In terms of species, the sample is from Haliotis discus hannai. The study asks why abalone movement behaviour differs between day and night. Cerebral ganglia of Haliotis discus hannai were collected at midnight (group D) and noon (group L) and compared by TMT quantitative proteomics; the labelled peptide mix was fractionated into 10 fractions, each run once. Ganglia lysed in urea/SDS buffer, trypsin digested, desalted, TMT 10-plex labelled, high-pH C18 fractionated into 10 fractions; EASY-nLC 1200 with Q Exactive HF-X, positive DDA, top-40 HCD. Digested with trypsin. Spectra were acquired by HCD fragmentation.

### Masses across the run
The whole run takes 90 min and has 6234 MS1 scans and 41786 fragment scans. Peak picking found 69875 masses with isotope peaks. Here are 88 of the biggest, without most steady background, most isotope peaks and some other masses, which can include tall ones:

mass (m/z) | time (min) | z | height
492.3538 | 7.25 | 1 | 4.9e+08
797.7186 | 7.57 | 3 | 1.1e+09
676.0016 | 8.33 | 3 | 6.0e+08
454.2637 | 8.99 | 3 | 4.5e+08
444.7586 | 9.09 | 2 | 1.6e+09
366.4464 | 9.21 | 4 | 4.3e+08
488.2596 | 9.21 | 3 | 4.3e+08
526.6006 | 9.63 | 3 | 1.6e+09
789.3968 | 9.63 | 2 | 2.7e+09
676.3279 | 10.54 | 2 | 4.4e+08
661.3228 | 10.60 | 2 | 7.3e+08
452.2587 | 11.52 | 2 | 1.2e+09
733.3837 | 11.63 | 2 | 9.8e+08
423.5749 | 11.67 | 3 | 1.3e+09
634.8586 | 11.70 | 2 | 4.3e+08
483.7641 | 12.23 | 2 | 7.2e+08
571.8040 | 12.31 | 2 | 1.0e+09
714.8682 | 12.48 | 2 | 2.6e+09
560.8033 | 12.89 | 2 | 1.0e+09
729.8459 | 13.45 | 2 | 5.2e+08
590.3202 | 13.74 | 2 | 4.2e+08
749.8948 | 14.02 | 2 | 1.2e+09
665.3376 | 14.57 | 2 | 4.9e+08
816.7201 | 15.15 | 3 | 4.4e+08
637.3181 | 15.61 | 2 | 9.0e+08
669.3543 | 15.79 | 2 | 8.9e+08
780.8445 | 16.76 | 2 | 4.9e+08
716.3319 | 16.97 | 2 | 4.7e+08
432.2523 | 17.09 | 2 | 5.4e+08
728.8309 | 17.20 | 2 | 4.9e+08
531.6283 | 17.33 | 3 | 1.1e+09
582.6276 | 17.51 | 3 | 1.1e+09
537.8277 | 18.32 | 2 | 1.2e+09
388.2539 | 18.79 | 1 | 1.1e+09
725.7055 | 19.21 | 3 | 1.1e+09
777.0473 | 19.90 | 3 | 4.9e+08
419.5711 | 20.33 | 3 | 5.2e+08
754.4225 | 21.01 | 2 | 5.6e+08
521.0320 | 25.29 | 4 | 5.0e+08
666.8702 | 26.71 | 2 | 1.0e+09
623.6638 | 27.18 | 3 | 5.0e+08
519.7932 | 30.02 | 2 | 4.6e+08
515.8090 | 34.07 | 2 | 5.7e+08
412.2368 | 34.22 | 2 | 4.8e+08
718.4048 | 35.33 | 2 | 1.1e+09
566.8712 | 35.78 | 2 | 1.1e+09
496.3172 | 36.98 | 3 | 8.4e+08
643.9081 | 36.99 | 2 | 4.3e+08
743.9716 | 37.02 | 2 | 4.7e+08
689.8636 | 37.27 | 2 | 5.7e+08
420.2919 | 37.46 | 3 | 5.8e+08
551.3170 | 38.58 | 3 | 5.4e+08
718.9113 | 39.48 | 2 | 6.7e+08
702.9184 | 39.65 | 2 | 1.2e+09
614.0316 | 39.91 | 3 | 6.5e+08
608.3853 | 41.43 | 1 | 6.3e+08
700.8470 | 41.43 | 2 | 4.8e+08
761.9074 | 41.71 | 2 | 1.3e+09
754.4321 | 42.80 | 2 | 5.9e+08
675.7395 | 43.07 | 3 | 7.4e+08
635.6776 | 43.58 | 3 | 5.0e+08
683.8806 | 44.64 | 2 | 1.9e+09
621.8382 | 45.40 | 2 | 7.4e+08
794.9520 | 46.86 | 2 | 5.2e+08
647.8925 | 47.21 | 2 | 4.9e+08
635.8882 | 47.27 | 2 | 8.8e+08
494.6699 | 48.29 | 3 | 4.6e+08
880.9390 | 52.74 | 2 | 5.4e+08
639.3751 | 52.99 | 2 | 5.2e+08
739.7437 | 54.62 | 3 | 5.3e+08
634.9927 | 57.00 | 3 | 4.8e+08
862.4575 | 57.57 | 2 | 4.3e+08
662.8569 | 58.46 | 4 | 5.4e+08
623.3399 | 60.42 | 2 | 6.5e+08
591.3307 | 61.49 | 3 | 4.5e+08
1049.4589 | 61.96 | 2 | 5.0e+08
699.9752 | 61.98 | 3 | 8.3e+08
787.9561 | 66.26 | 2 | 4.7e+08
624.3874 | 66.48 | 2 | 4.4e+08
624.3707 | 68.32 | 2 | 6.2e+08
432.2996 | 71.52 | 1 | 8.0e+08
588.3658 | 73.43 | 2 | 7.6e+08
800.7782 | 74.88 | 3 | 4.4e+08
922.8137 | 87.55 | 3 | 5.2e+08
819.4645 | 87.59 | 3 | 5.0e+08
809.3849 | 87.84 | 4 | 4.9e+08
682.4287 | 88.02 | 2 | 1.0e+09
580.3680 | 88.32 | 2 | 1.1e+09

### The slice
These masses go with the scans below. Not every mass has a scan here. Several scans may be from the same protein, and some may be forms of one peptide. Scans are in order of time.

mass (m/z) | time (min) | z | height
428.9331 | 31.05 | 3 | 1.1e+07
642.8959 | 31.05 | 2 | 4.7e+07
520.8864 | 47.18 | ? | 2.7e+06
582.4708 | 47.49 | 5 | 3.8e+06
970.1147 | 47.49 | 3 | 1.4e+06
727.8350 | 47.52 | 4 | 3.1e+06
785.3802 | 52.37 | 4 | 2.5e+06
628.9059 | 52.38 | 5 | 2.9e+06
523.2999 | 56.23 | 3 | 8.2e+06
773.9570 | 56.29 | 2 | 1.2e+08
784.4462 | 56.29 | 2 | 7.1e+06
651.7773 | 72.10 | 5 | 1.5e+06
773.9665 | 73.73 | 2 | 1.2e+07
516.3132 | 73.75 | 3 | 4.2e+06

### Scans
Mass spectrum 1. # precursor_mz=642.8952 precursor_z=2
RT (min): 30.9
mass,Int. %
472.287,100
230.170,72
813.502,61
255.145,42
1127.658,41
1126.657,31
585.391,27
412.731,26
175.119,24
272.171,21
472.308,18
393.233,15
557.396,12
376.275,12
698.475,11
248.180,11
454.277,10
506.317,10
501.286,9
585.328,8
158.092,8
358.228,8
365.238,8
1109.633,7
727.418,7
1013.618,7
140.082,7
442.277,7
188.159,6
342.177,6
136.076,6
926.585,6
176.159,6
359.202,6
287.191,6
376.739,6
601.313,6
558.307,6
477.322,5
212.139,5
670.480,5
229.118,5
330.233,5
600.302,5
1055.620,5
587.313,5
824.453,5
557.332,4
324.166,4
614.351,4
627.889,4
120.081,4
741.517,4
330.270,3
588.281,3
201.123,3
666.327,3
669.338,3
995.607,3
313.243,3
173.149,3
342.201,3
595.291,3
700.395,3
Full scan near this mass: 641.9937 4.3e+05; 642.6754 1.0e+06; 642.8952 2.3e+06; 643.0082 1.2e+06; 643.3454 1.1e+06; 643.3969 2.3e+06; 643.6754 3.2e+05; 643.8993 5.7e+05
Best match: (tmt)-KNIIDLSPR
Conf.: weak
Next best: K(tmt)NIIDLSPR (weak)
From: Hemocyanin type 1 (A0A7R6RYX0, Haliotis discus)
Annotated peaks (first sequence):
| m/z | ion |
|---|---|
| 472.287 | y4 |
| 230.170 | cleaved tag |
| 813.502 | b5 |
| 255.145 | y2-NH3 |
| 585.391 | b3 |
| 175.119 | y1 |
| 272.171 | y2 |
| 472.308 | b2 |
| 557.396 | a3 |
| 698.475 | b4 |
| 454.277 | y4-H2O |
| 158.092 | y1-NH3 |
| 1013.618 | b7 |
| 342.177 | y3-NH3 |
| 926.585 | b6 |
| 359.202 | y3 |
| 670.480 | a4 |
| 229.118 | ID internal |
| 587.313 | y5 |
| 330.270 | a1 |
| 201.123 | LS internal |
| 995.607 | b7-H2O |
| 342.201 | IID internal |
| 700.395 | y6 |

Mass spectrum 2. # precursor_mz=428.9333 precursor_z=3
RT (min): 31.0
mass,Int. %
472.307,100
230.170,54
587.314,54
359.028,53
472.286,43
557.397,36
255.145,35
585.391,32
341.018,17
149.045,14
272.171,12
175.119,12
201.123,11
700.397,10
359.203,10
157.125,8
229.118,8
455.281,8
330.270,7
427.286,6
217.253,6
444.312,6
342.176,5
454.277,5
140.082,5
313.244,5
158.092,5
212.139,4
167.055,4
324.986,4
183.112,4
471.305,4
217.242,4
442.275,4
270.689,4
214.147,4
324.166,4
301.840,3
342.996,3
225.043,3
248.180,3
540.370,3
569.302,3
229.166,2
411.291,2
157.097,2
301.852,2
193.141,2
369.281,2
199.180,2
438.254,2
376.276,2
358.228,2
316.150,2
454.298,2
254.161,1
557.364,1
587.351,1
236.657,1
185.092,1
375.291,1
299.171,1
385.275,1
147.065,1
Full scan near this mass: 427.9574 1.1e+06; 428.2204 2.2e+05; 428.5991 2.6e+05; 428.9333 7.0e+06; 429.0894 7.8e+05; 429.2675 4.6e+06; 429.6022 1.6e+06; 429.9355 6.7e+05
Best match: K(tmt)NIIDLSPR
Conf.: strong
Next best: (tmt)-KNIIDLSPR (very weak)
From: Hemocyanin type 1 (A0A7R6RYX0, Haliotis discus)
Annotated peaks (first sequence):
| m/z | ion |
|---|---|
| 472.307 | b2 |
| 230.170 | cleaved tag |
| 587.314 | y5 |
| 472.286 | y4 |
| 557.397 | a3 |
| 255.145 | y2-NH3 |
| 585.391 | b3 |
| 272.171 | y2 |
| 175.119 | y1 |
| 201.123 | LS internal |
| 700.397 | y6 |
| 359.203 | y3 |
| 229.118 | ID internal |
| 455.281 | b2-NH3 |
| 330.270 | a1 |
| 444.312 | a2 |
| 342.176 | y3-NH3 |
| 454.277 | y4-H2O |
| 158.092 | y1-NH3 |
| 183.112 | LS-H2O internal |
| 569.302 | y5-H2O |
| 157.097 | SP-CO internal |
| 316.150 | DLS internal |
| 454.298 | b2-H2O |
| 254.161 | y2-H2O |
| 236.657 | b2 2+ |
| 185.092 | SP internal |

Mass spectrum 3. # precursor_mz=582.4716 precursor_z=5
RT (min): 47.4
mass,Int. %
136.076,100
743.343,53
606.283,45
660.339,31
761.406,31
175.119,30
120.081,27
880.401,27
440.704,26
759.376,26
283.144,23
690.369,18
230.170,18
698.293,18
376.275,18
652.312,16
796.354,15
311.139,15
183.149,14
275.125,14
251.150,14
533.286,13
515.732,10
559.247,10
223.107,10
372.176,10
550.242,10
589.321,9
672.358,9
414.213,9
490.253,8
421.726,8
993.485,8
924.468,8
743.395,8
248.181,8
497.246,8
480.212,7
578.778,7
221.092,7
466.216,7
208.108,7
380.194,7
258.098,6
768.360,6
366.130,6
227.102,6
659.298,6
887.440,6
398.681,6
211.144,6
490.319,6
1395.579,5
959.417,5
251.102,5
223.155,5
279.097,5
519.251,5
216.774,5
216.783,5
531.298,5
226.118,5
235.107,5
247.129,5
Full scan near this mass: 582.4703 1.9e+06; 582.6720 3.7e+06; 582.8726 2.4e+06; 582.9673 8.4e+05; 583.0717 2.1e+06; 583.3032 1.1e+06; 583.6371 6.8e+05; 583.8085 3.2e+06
Best match: YGMGHLHYASYDPIFYIHHSQTDR
Conf.: very strong
From: Hemocyanin type 1 (A0A7R6RYX0, Haliotis discus)
Annotated peaks:
| m/z | ion |
|---|---|
| 136.076 | immonium Y |
| 743.343 | y6 |
| 606.283 | y5 |
| 175.119 | y1 |
| 120.081 | immonium F |
| 880.401 | y7 |
| 440.704 | y7 2+ |
| 283.144 | FY-CO internal |
| 698.293 | b12 2+ |
| 652.312 | y10 2+ |
| 796.354 | b7 |
| 311.139 | FY internal |
| 183.149 | PI-CO internal |
| 275.125 | HH internal |
| 251.150 | HL internal |
| 515.732 | b9 2+ |
| 559.247 | b10 2+ |
| 223.107 | SY-CO internal |
| 372.176 | y6 2+ |
| 550.242 | b10-H2O 2+ |
| 414.213 | LHY internal |
| 993.485 | y8 |
| 497.246 | y8 2+ |
| 480.212 | b8 2+ |
| 578.778 | y9 2+ |
| 221.092 | b2 |
| 768.360 | b19 3+ |
| 366.130 | SYD internal |
| 659.298 | b6 |
| 398.681 | b7 2+ |
| 211.144 | PI internal |
| 1395.579 | b12 |
| 959.417 | b8 |
| 251.102 | SY internal |
| 223.155 | HL-CO internal |
| 279.097 | YD internal |
| 519.251 | y4 |
| 235.107 | YA internal |
| 247.129 | HH-CO internal |

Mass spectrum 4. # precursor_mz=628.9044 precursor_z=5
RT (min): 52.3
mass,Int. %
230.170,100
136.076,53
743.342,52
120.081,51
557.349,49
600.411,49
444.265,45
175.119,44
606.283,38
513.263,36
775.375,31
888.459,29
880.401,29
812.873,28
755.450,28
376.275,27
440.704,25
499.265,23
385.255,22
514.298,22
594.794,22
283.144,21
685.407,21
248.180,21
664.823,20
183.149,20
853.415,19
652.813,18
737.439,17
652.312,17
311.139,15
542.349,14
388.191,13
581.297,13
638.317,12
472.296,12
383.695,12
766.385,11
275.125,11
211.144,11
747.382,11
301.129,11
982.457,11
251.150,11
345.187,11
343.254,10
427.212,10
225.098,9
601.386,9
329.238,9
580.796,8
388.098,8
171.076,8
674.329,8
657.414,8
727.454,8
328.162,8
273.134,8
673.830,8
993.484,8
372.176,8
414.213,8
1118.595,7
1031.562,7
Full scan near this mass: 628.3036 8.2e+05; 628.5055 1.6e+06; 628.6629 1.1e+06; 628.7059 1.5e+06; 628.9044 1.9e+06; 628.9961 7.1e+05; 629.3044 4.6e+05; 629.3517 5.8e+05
Best match: (tmt)-YGMGHLHYASYDPIFYIHHSQTDR at M+3
Conf.: very strong
From: Hemocyanin type 1 (A0A7R6RYX0, Haliotis discus)
Annotated peaks:
| m/z | ion |
|---|---|
| 230.170 | cleaved tag |
| 136.076 | immonium Y |
| 743.342 | y6 |
| 120.081 | immonium F |
| 175.119 | y1 |
| 606.283 | y5 |
| 513.263 | b7 2+ |
| 775.375 | b5 |
| 888.459 | b6 |
| 880.401 | y7 |
| 812.873 | b12 2+ |
| 440.704 | y7 2+ |
| 594.794 | b8 2+ |
| 283.144 | FY-CO internal |
| 664.823 | b10-H2O 2+ |
| 183.149 | PI-CO internal |
| 652.813 | y10 2+ isotope |
| 652.312 | y10 2+ |
| 311.139 | FY internal |
| 388.191 | b5 2+ |
| 581.297 | b3 |
| 638.317 | b4 |
| 275.125 | HH internal |
| 211.144 | PI internal |
| 747.382 | a5 |
| 301.129 | HY internal |
| 251.150 | HL internal |
| 225.098 | HS internal |
| 674.329 | b10 2+ isotope |
| 273.134 | HY-CO internal |
| 673.830 | b10 2+ |
| 993.484 | y8 |
| 372.176 | y6 2+ |
| 414.213 | LHY internal |

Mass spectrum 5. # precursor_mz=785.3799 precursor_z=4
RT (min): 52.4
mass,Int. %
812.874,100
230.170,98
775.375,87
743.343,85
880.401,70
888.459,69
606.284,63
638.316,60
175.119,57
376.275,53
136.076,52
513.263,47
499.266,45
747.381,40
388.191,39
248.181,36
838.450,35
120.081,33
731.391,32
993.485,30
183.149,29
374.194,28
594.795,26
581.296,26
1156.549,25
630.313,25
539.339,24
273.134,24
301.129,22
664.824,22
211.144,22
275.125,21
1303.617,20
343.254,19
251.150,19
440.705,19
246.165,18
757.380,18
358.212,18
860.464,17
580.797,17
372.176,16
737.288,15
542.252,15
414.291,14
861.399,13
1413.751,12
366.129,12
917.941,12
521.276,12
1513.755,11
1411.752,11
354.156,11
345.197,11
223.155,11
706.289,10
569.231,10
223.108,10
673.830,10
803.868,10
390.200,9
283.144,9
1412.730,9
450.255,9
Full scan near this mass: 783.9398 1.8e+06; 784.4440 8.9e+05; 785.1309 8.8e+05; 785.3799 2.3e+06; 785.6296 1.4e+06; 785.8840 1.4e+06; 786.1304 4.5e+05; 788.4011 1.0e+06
Best match: (tmt)-YGMGHLHYASYDPIFYIHHSQTDR at M+1
Conf.: very strong
From: Hemocyanin type 1 (A0A7R6RYX0, Haliotis discus)
Annotated peaks:
| m/z | ion |
|---|---|
| 812.874 | b12 2+ |
| 230.170 | cleaved tag |
| 775.375 | b5 |
| 743.343 | y6 |
| 880.401 | y7 |
| 888.459 | b6 |
| 606.284 | y5 |
| 638.316 | b4 |
| 175.119 | y1 |
| 136.076 | immonium Y |
| 513.263 | b7 2+ |
| 747.381 | a5 |
| 388.191 | b5 2+ |
| 120.081 | immonium F |
| 993.485 | y8 |
| 183.149 | PI-CO internal |
| 594.795 | b8 2+ |
| 581.296 | b3 |
| 1156.549 | y9 |
| 630.313 | b9 2+ |
| 273.134 | HY-CO internal |
| 301.129 | HY internal |
| 664.824 | b10-H2O 2+ |
| 211.144 | PI internal |
| 275.125 | HH internal |
| 1303.617 | y10 |
| 251.150 | HL internal |
| 440.705 | y7 2+ |
| 757.380 | y12 2+ |
| 358.212 | PIF internal |
| 860.464 | a6 |
| 372.176 | y6 2+ |
| 542.252 | b12 3+ |
| 861.399 | b13 2+ |
| 366.129 | SYD internal |
| 917.941 | b14 2+ |
| 521.276 | PIFY internal |
| 1513.755 | y12 |
| 223.155 | HL-CO internal |
| 673.830 | b10 2+ |
| 803.868 | b12-H2O 2+ |
| 450.255 | b2 |

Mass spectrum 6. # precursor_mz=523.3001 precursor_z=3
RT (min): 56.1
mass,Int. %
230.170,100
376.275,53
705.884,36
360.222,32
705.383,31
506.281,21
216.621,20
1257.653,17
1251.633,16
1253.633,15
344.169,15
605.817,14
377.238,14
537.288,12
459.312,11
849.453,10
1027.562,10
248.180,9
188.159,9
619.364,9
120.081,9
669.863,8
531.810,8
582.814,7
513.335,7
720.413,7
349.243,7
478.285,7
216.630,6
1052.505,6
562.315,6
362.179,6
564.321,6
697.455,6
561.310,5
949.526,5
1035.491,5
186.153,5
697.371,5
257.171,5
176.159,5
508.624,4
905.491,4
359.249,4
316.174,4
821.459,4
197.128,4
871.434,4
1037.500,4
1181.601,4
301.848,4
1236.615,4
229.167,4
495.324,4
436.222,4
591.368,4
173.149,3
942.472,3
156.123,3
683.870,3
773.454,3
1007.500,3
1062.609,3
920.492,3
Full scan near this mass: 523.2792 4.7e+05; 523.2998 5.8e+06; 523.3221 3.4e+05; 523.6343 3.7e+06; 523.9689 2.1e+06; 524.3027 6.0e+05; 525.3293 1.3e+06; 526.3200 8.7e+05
Best match: (tmt)-FEITEALHK(tmt) plus a sodium ion in place of a proton (+21.982 Da), site not determined
Conf.: strong
From: Hemocyanin type 1 (A0A7R6RYX0, Haliotis discus)
Annotated peaks:
| m/z | ion |
|---|---|
| 230.170 | cleaved tag |
| 376.275 | y1 |
| 506.281 | b2 |
| 377.238 | b1 |
| 619.364 | b3 |
| 120.081 | immonium F |
| 531.810 | y7 2+ |
| 513.335 | y2 |
| 720.413 | b4 |
| 349.243 | a1 |
| 478.285 | a2 |
| 697.455 | y4 |
| 949.526 | y6 |
| 257.171 | y2 2+ |
| 359.249 | y1-NH3 |
| 871.434 | b5 |
| 495.324 | y2-H2O |
| 591.368 | a3 |
| 942.472 | b6 |
| 1062.609 | y7 |

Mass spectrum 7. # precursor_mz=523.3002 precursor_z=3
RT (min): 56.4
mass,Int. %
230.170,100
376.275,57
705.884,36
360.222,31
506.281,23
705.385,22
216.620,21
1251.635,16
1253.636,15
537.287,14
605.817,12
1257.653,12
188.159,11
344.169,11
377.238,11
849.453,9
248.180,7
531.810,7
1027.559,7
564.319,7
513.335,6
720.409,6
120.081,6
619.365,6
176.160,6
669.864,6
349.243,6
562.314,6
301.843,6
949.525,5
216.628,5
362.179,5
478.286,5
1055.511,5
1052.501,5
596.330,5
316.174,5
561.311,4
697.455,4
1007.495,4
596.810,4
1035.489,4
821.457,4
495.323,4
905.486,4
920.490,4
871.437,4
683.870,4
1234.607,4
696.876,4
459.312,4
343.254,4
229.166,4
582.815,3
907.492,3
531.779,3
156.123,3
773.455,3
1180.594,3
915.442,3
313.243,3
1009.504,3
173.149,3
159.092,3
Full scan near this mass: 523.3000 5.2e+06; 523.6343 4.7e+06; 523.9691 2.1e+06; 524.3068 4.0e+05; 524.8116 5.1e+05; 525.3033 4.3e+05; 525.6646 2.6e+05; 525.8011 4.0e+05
The same precursor as scan 6 and at about the same time. Recurring here: scan 6's b3, b4, b5, y1, y2, y4, y6 and y7 2+.
Best match: (tmt)-FEITEALHK(tmt), carrying a sodium ion in place of a proton (+21.982 Da) at an undetermined site
Conf.: strong
From: Hemocyanin type 1 (A0A7R6RYX0, Haliotis discus)
Annotated peaks:
| m/z | ion |
|---|---|
| 230.170 | cleaved tag |
| 376.275 | y1 |
| 506.281 | b2 |
| 377.238 | b1 |
| 531.810 | y7 2+ |
| 513.335 | y2 |
| 720.409 | b4 |
| 120.081 | immonium F |
| 619.365 | b3 |
| 349.243 | a1 |
| 949.525 | y6 |
| 478.286 | a2 |
| 596.330 | y8 2+ |
| 697.455 | y4 |
| 596.810 | b8 2+ |
| 495.323 | y2-H2O |
| 871.437 | b5 |

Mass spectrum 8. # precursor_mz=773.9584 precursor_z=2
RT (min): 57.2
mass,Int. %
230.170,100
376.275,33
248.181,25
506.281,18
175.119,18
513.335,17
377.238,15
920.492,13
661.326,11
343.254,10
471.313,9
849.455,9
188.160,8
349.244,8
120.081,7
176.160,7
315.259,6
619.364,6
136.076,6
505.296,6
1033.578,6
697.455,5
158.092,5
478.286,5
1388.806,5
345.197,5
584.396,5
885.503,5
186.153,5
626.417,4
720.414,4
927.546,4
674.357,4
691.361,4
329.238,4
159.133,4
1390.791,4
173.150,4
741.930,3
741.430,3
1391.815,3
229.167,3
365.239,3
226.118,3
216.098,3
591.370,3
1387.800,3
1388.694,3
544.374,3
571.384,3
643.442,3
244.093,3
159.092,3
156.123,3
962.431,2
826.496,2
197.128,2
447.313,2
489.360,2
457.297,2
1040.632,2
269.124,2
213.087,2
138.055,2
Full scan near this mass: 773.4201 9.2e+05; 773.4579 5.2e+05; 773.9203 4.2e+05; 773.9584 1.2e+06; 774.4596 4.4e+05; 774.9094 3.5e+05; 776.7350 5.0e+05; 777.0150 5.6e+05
Best match: (tmt)-FEITEALHK(tmt) at M+1
Conf.: very strong
From: Hemocyanin type 1 (A0A7R6RYX0, Haliotis discus)
Annotated peaks:
| m/z | ion |
|---|---|
| 230.170 | cleaved tag |
| 376.275 | y1 |
| 506.281 | b2 |
| 513.335 | y2 |
| 377.238 | b1 |
| 920.492 | b6 |
| 849.455 | b5 |
| 349.244 | a1 |
| 120.081 | immonium F |
| 619.364 | b3 |
| 1033.578 | b7 |
| 697.455 | y4 |
| 478.286 | a2 |
| 626.417 | y3 |
| 720.414 | b4 |
| 927.546 | y6 |
| 591.370 | a3 |
| 826.496 | y5 |
| 1040.632 | y7 |

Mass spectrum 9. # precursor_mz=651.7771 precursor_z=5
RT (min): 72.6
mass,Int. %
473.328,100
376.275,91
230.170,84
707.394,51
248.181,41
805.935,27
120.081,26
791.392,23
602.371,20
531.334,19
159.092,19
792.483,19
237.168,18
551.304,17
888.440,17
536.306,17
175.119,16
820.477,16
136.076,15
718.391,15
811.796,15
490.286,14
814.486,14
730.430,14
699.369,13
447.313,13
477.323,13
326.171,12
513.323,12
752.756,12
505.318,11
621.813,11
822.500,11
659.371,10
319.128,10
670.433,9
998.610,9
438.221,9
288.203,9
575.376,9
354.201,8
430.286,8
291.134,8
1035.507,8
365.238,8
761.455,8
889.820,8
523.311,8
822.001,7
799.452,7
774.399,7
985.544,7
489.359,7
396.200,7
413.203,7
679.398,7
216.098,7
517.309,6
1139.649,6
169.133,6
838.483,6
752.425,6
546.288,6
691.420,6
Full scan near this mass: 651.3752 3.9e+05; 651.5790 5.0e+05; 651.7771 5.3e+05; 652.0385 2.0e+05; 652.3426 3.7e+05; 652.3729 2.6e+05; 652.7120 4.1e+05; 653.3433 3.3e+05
Best match: (tmt)-RHGSLVGIPYWDWTK(tmt)PVSELPK(tmt) at M+2
Conf.: weak
From: Hemocyanin type 1 (A0A7R6RYX0, Haliotis discus), if the peptide is right
Annotated peaks:
| m/z | ion |
|---|---|
| 473.328 | y2 |
| 376.275 | y1 |
| 230.170 | cleaved tag |
| 805.935 | b12 2+ |
| 159.092 | immonium W |
| 237.168 | y2 2+ |
| 136.076 | immonium Y |
| 752.756 | b15 3+ isotope |
| 505.318 | b2-H2O |
| 822.500 | y10 2+ isotope |
| 998.610 | y7 |
| 889.820 | b19 3+ |
| 822.001 | y10 2+ |
| 413.203 | PVSE internal |
| 752.425 | b15 3+ |

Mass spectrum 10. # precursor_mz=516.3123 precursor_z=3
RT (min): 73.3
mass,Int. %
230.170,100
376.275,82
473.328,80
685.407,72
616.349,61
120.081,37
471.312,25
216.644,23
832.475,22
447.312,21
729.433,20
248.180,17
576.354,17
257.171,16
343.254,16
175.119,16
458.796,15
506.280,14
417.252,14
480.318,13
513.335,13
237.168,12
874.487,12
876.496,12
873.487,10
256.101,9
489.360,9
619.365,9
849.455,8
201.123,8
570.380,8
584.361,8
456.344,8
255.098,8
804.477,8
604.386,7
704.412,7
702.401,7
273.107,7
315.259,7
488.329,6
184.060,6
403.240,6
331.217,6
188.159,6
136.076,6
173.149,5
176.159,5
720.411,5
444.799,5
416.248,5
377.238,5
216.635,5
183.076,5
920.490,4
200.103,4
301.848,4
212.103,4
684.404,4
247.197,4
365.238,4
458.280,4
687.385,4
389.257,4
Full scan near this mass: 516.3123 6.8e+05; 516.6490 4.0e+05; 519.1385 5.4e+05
Best match: (tmt)-FEITEALHK(tmt) at M+1
Conf.: strong
From: Hemocyanin type 1 (A0A7R6RYX0, Haliotis discus)
Annotated peaks:
| m/z | ion |
|---|---|
| 230.170 | cleaved tag |
| 376.275 | y1 |
| 120.081 | immonium F |
| 257.171 | y2 2+ |
| 506.280 | b2 |
| 513.335 | y2 |
| 619.365 | b3 |
| 849.455 | b5 |
| 702.401 | b4-H2O |
| 720.411 | b4 |
| 377.238 | b1 |
| 920.490 | b6 |

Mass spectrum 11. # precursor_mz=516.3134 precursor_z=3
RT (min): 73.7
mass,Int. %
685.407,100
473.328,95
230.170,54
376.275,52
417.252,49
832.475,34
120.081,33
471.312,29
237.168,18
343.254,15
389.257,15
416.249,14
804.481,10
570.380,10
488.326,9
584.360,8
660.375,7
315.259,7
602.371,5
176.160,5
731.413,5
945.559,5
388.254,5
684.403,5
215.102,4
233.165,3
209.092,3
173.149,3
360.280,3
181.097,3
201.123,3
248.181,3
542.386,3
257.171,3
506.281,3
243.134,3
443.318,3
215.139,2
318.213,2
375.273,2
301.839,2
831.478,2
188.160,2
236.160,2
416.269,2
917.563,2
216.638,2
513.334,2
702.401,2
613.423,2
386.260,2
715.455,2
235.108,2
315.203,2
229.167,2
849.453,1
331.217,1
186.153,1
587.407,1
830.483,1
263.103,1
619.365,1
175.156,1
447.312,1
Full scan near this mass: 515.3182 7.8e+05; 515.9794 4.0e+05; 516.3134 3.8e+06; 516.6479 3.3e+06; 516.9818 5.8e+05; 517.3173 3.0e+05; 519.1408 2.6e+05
Best match: unknown

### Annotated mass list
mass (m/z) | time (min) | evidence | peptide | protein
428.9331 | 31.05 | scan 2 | K(tmt)NIIDLSPR (site uncertain) | Hemocyanin type 1 (A0A7R6RYX0)
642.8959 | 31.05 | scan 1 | (tmt)-KNIIDLSPR (site uncertain) | Hemocyanin type 1 (A0A7R6RYX0)
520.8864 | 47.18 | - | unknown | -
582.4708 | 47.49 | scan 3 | YGMGHLHYASYDPIFYIHHSQTDR | Hemocyanin type 1 (A0A7R6RYX0)
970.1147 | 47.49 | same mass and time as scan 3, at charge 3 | YGMGHLHYASYDPIFYIHHSQTDR | Hemocyanin type 1 (A0A7R6RYX0)
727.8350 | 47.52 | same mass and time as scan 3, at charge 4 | YGMGHLHYASYDPIFYIHHSQTDR | Hemocyanin type 1 (A0A7R6RYX0)
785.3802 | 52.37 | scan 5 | (tmt)-YGMGHLHYASYDPIFYIHHSQTDR at M+1 | Hemocyanin type 1 (A0A7R6RYX0)
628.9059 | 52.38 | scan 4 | (tmt)-YGMGHLHYASYDPIFYIHHSQTDR at M+3 | Hemocyanin type 1 (A0A7R6RYX0)
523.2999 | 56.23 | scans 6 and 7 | (tmt)-FEITEALHK(tmt) with a sodium ion in place of a proton (+21.982 Da) (unlocalised) | Hemocyanin type 1 (A0A7R6RYX0)
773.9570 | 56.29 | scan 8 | (tmt)-FEITEALHK(tmt) at M+1 | Hemocyanin type 1 (A0A7R6RYX0)
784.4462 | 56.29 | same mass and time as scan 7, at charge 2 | (tmt)-FEITEALHK(tmt) + a sodium ion in place of a proton (+21.982 Da) (site open) | Hemocyanin type 1 (A0A7R6RYX0)
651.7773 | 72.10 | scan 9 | (tmt)-RHGSLVGIPYWDWTK(tmt)PVSELPK(tmt) at M+2 (only a guess) | Hemocyanin type 1 (A0A7R6RYX0), if the peptide is right
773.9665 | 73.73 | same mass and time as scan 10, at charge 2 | (tmt)-FEITEALHK(tmt) at M+1 | Hemocyanin type 1 (A0A7R6RYX0)
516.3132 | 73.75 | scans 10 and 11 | (tmt)-FEITEALHK(tmt) at M+1 | Hemocyanin type 1 (A0A7R6RYX0)

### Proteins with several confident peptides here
- Scans 1, 2, 3, 4, 5, 6, 7, 8 and 10: 3 peptides of Hemocyanin type 1 (A0A7R6RYX0, Haliotis discus). These scans cover residues 1623-1631, 1687-1695 and 1879-1902 of its 3420 residues. Scan 9 may belong here too.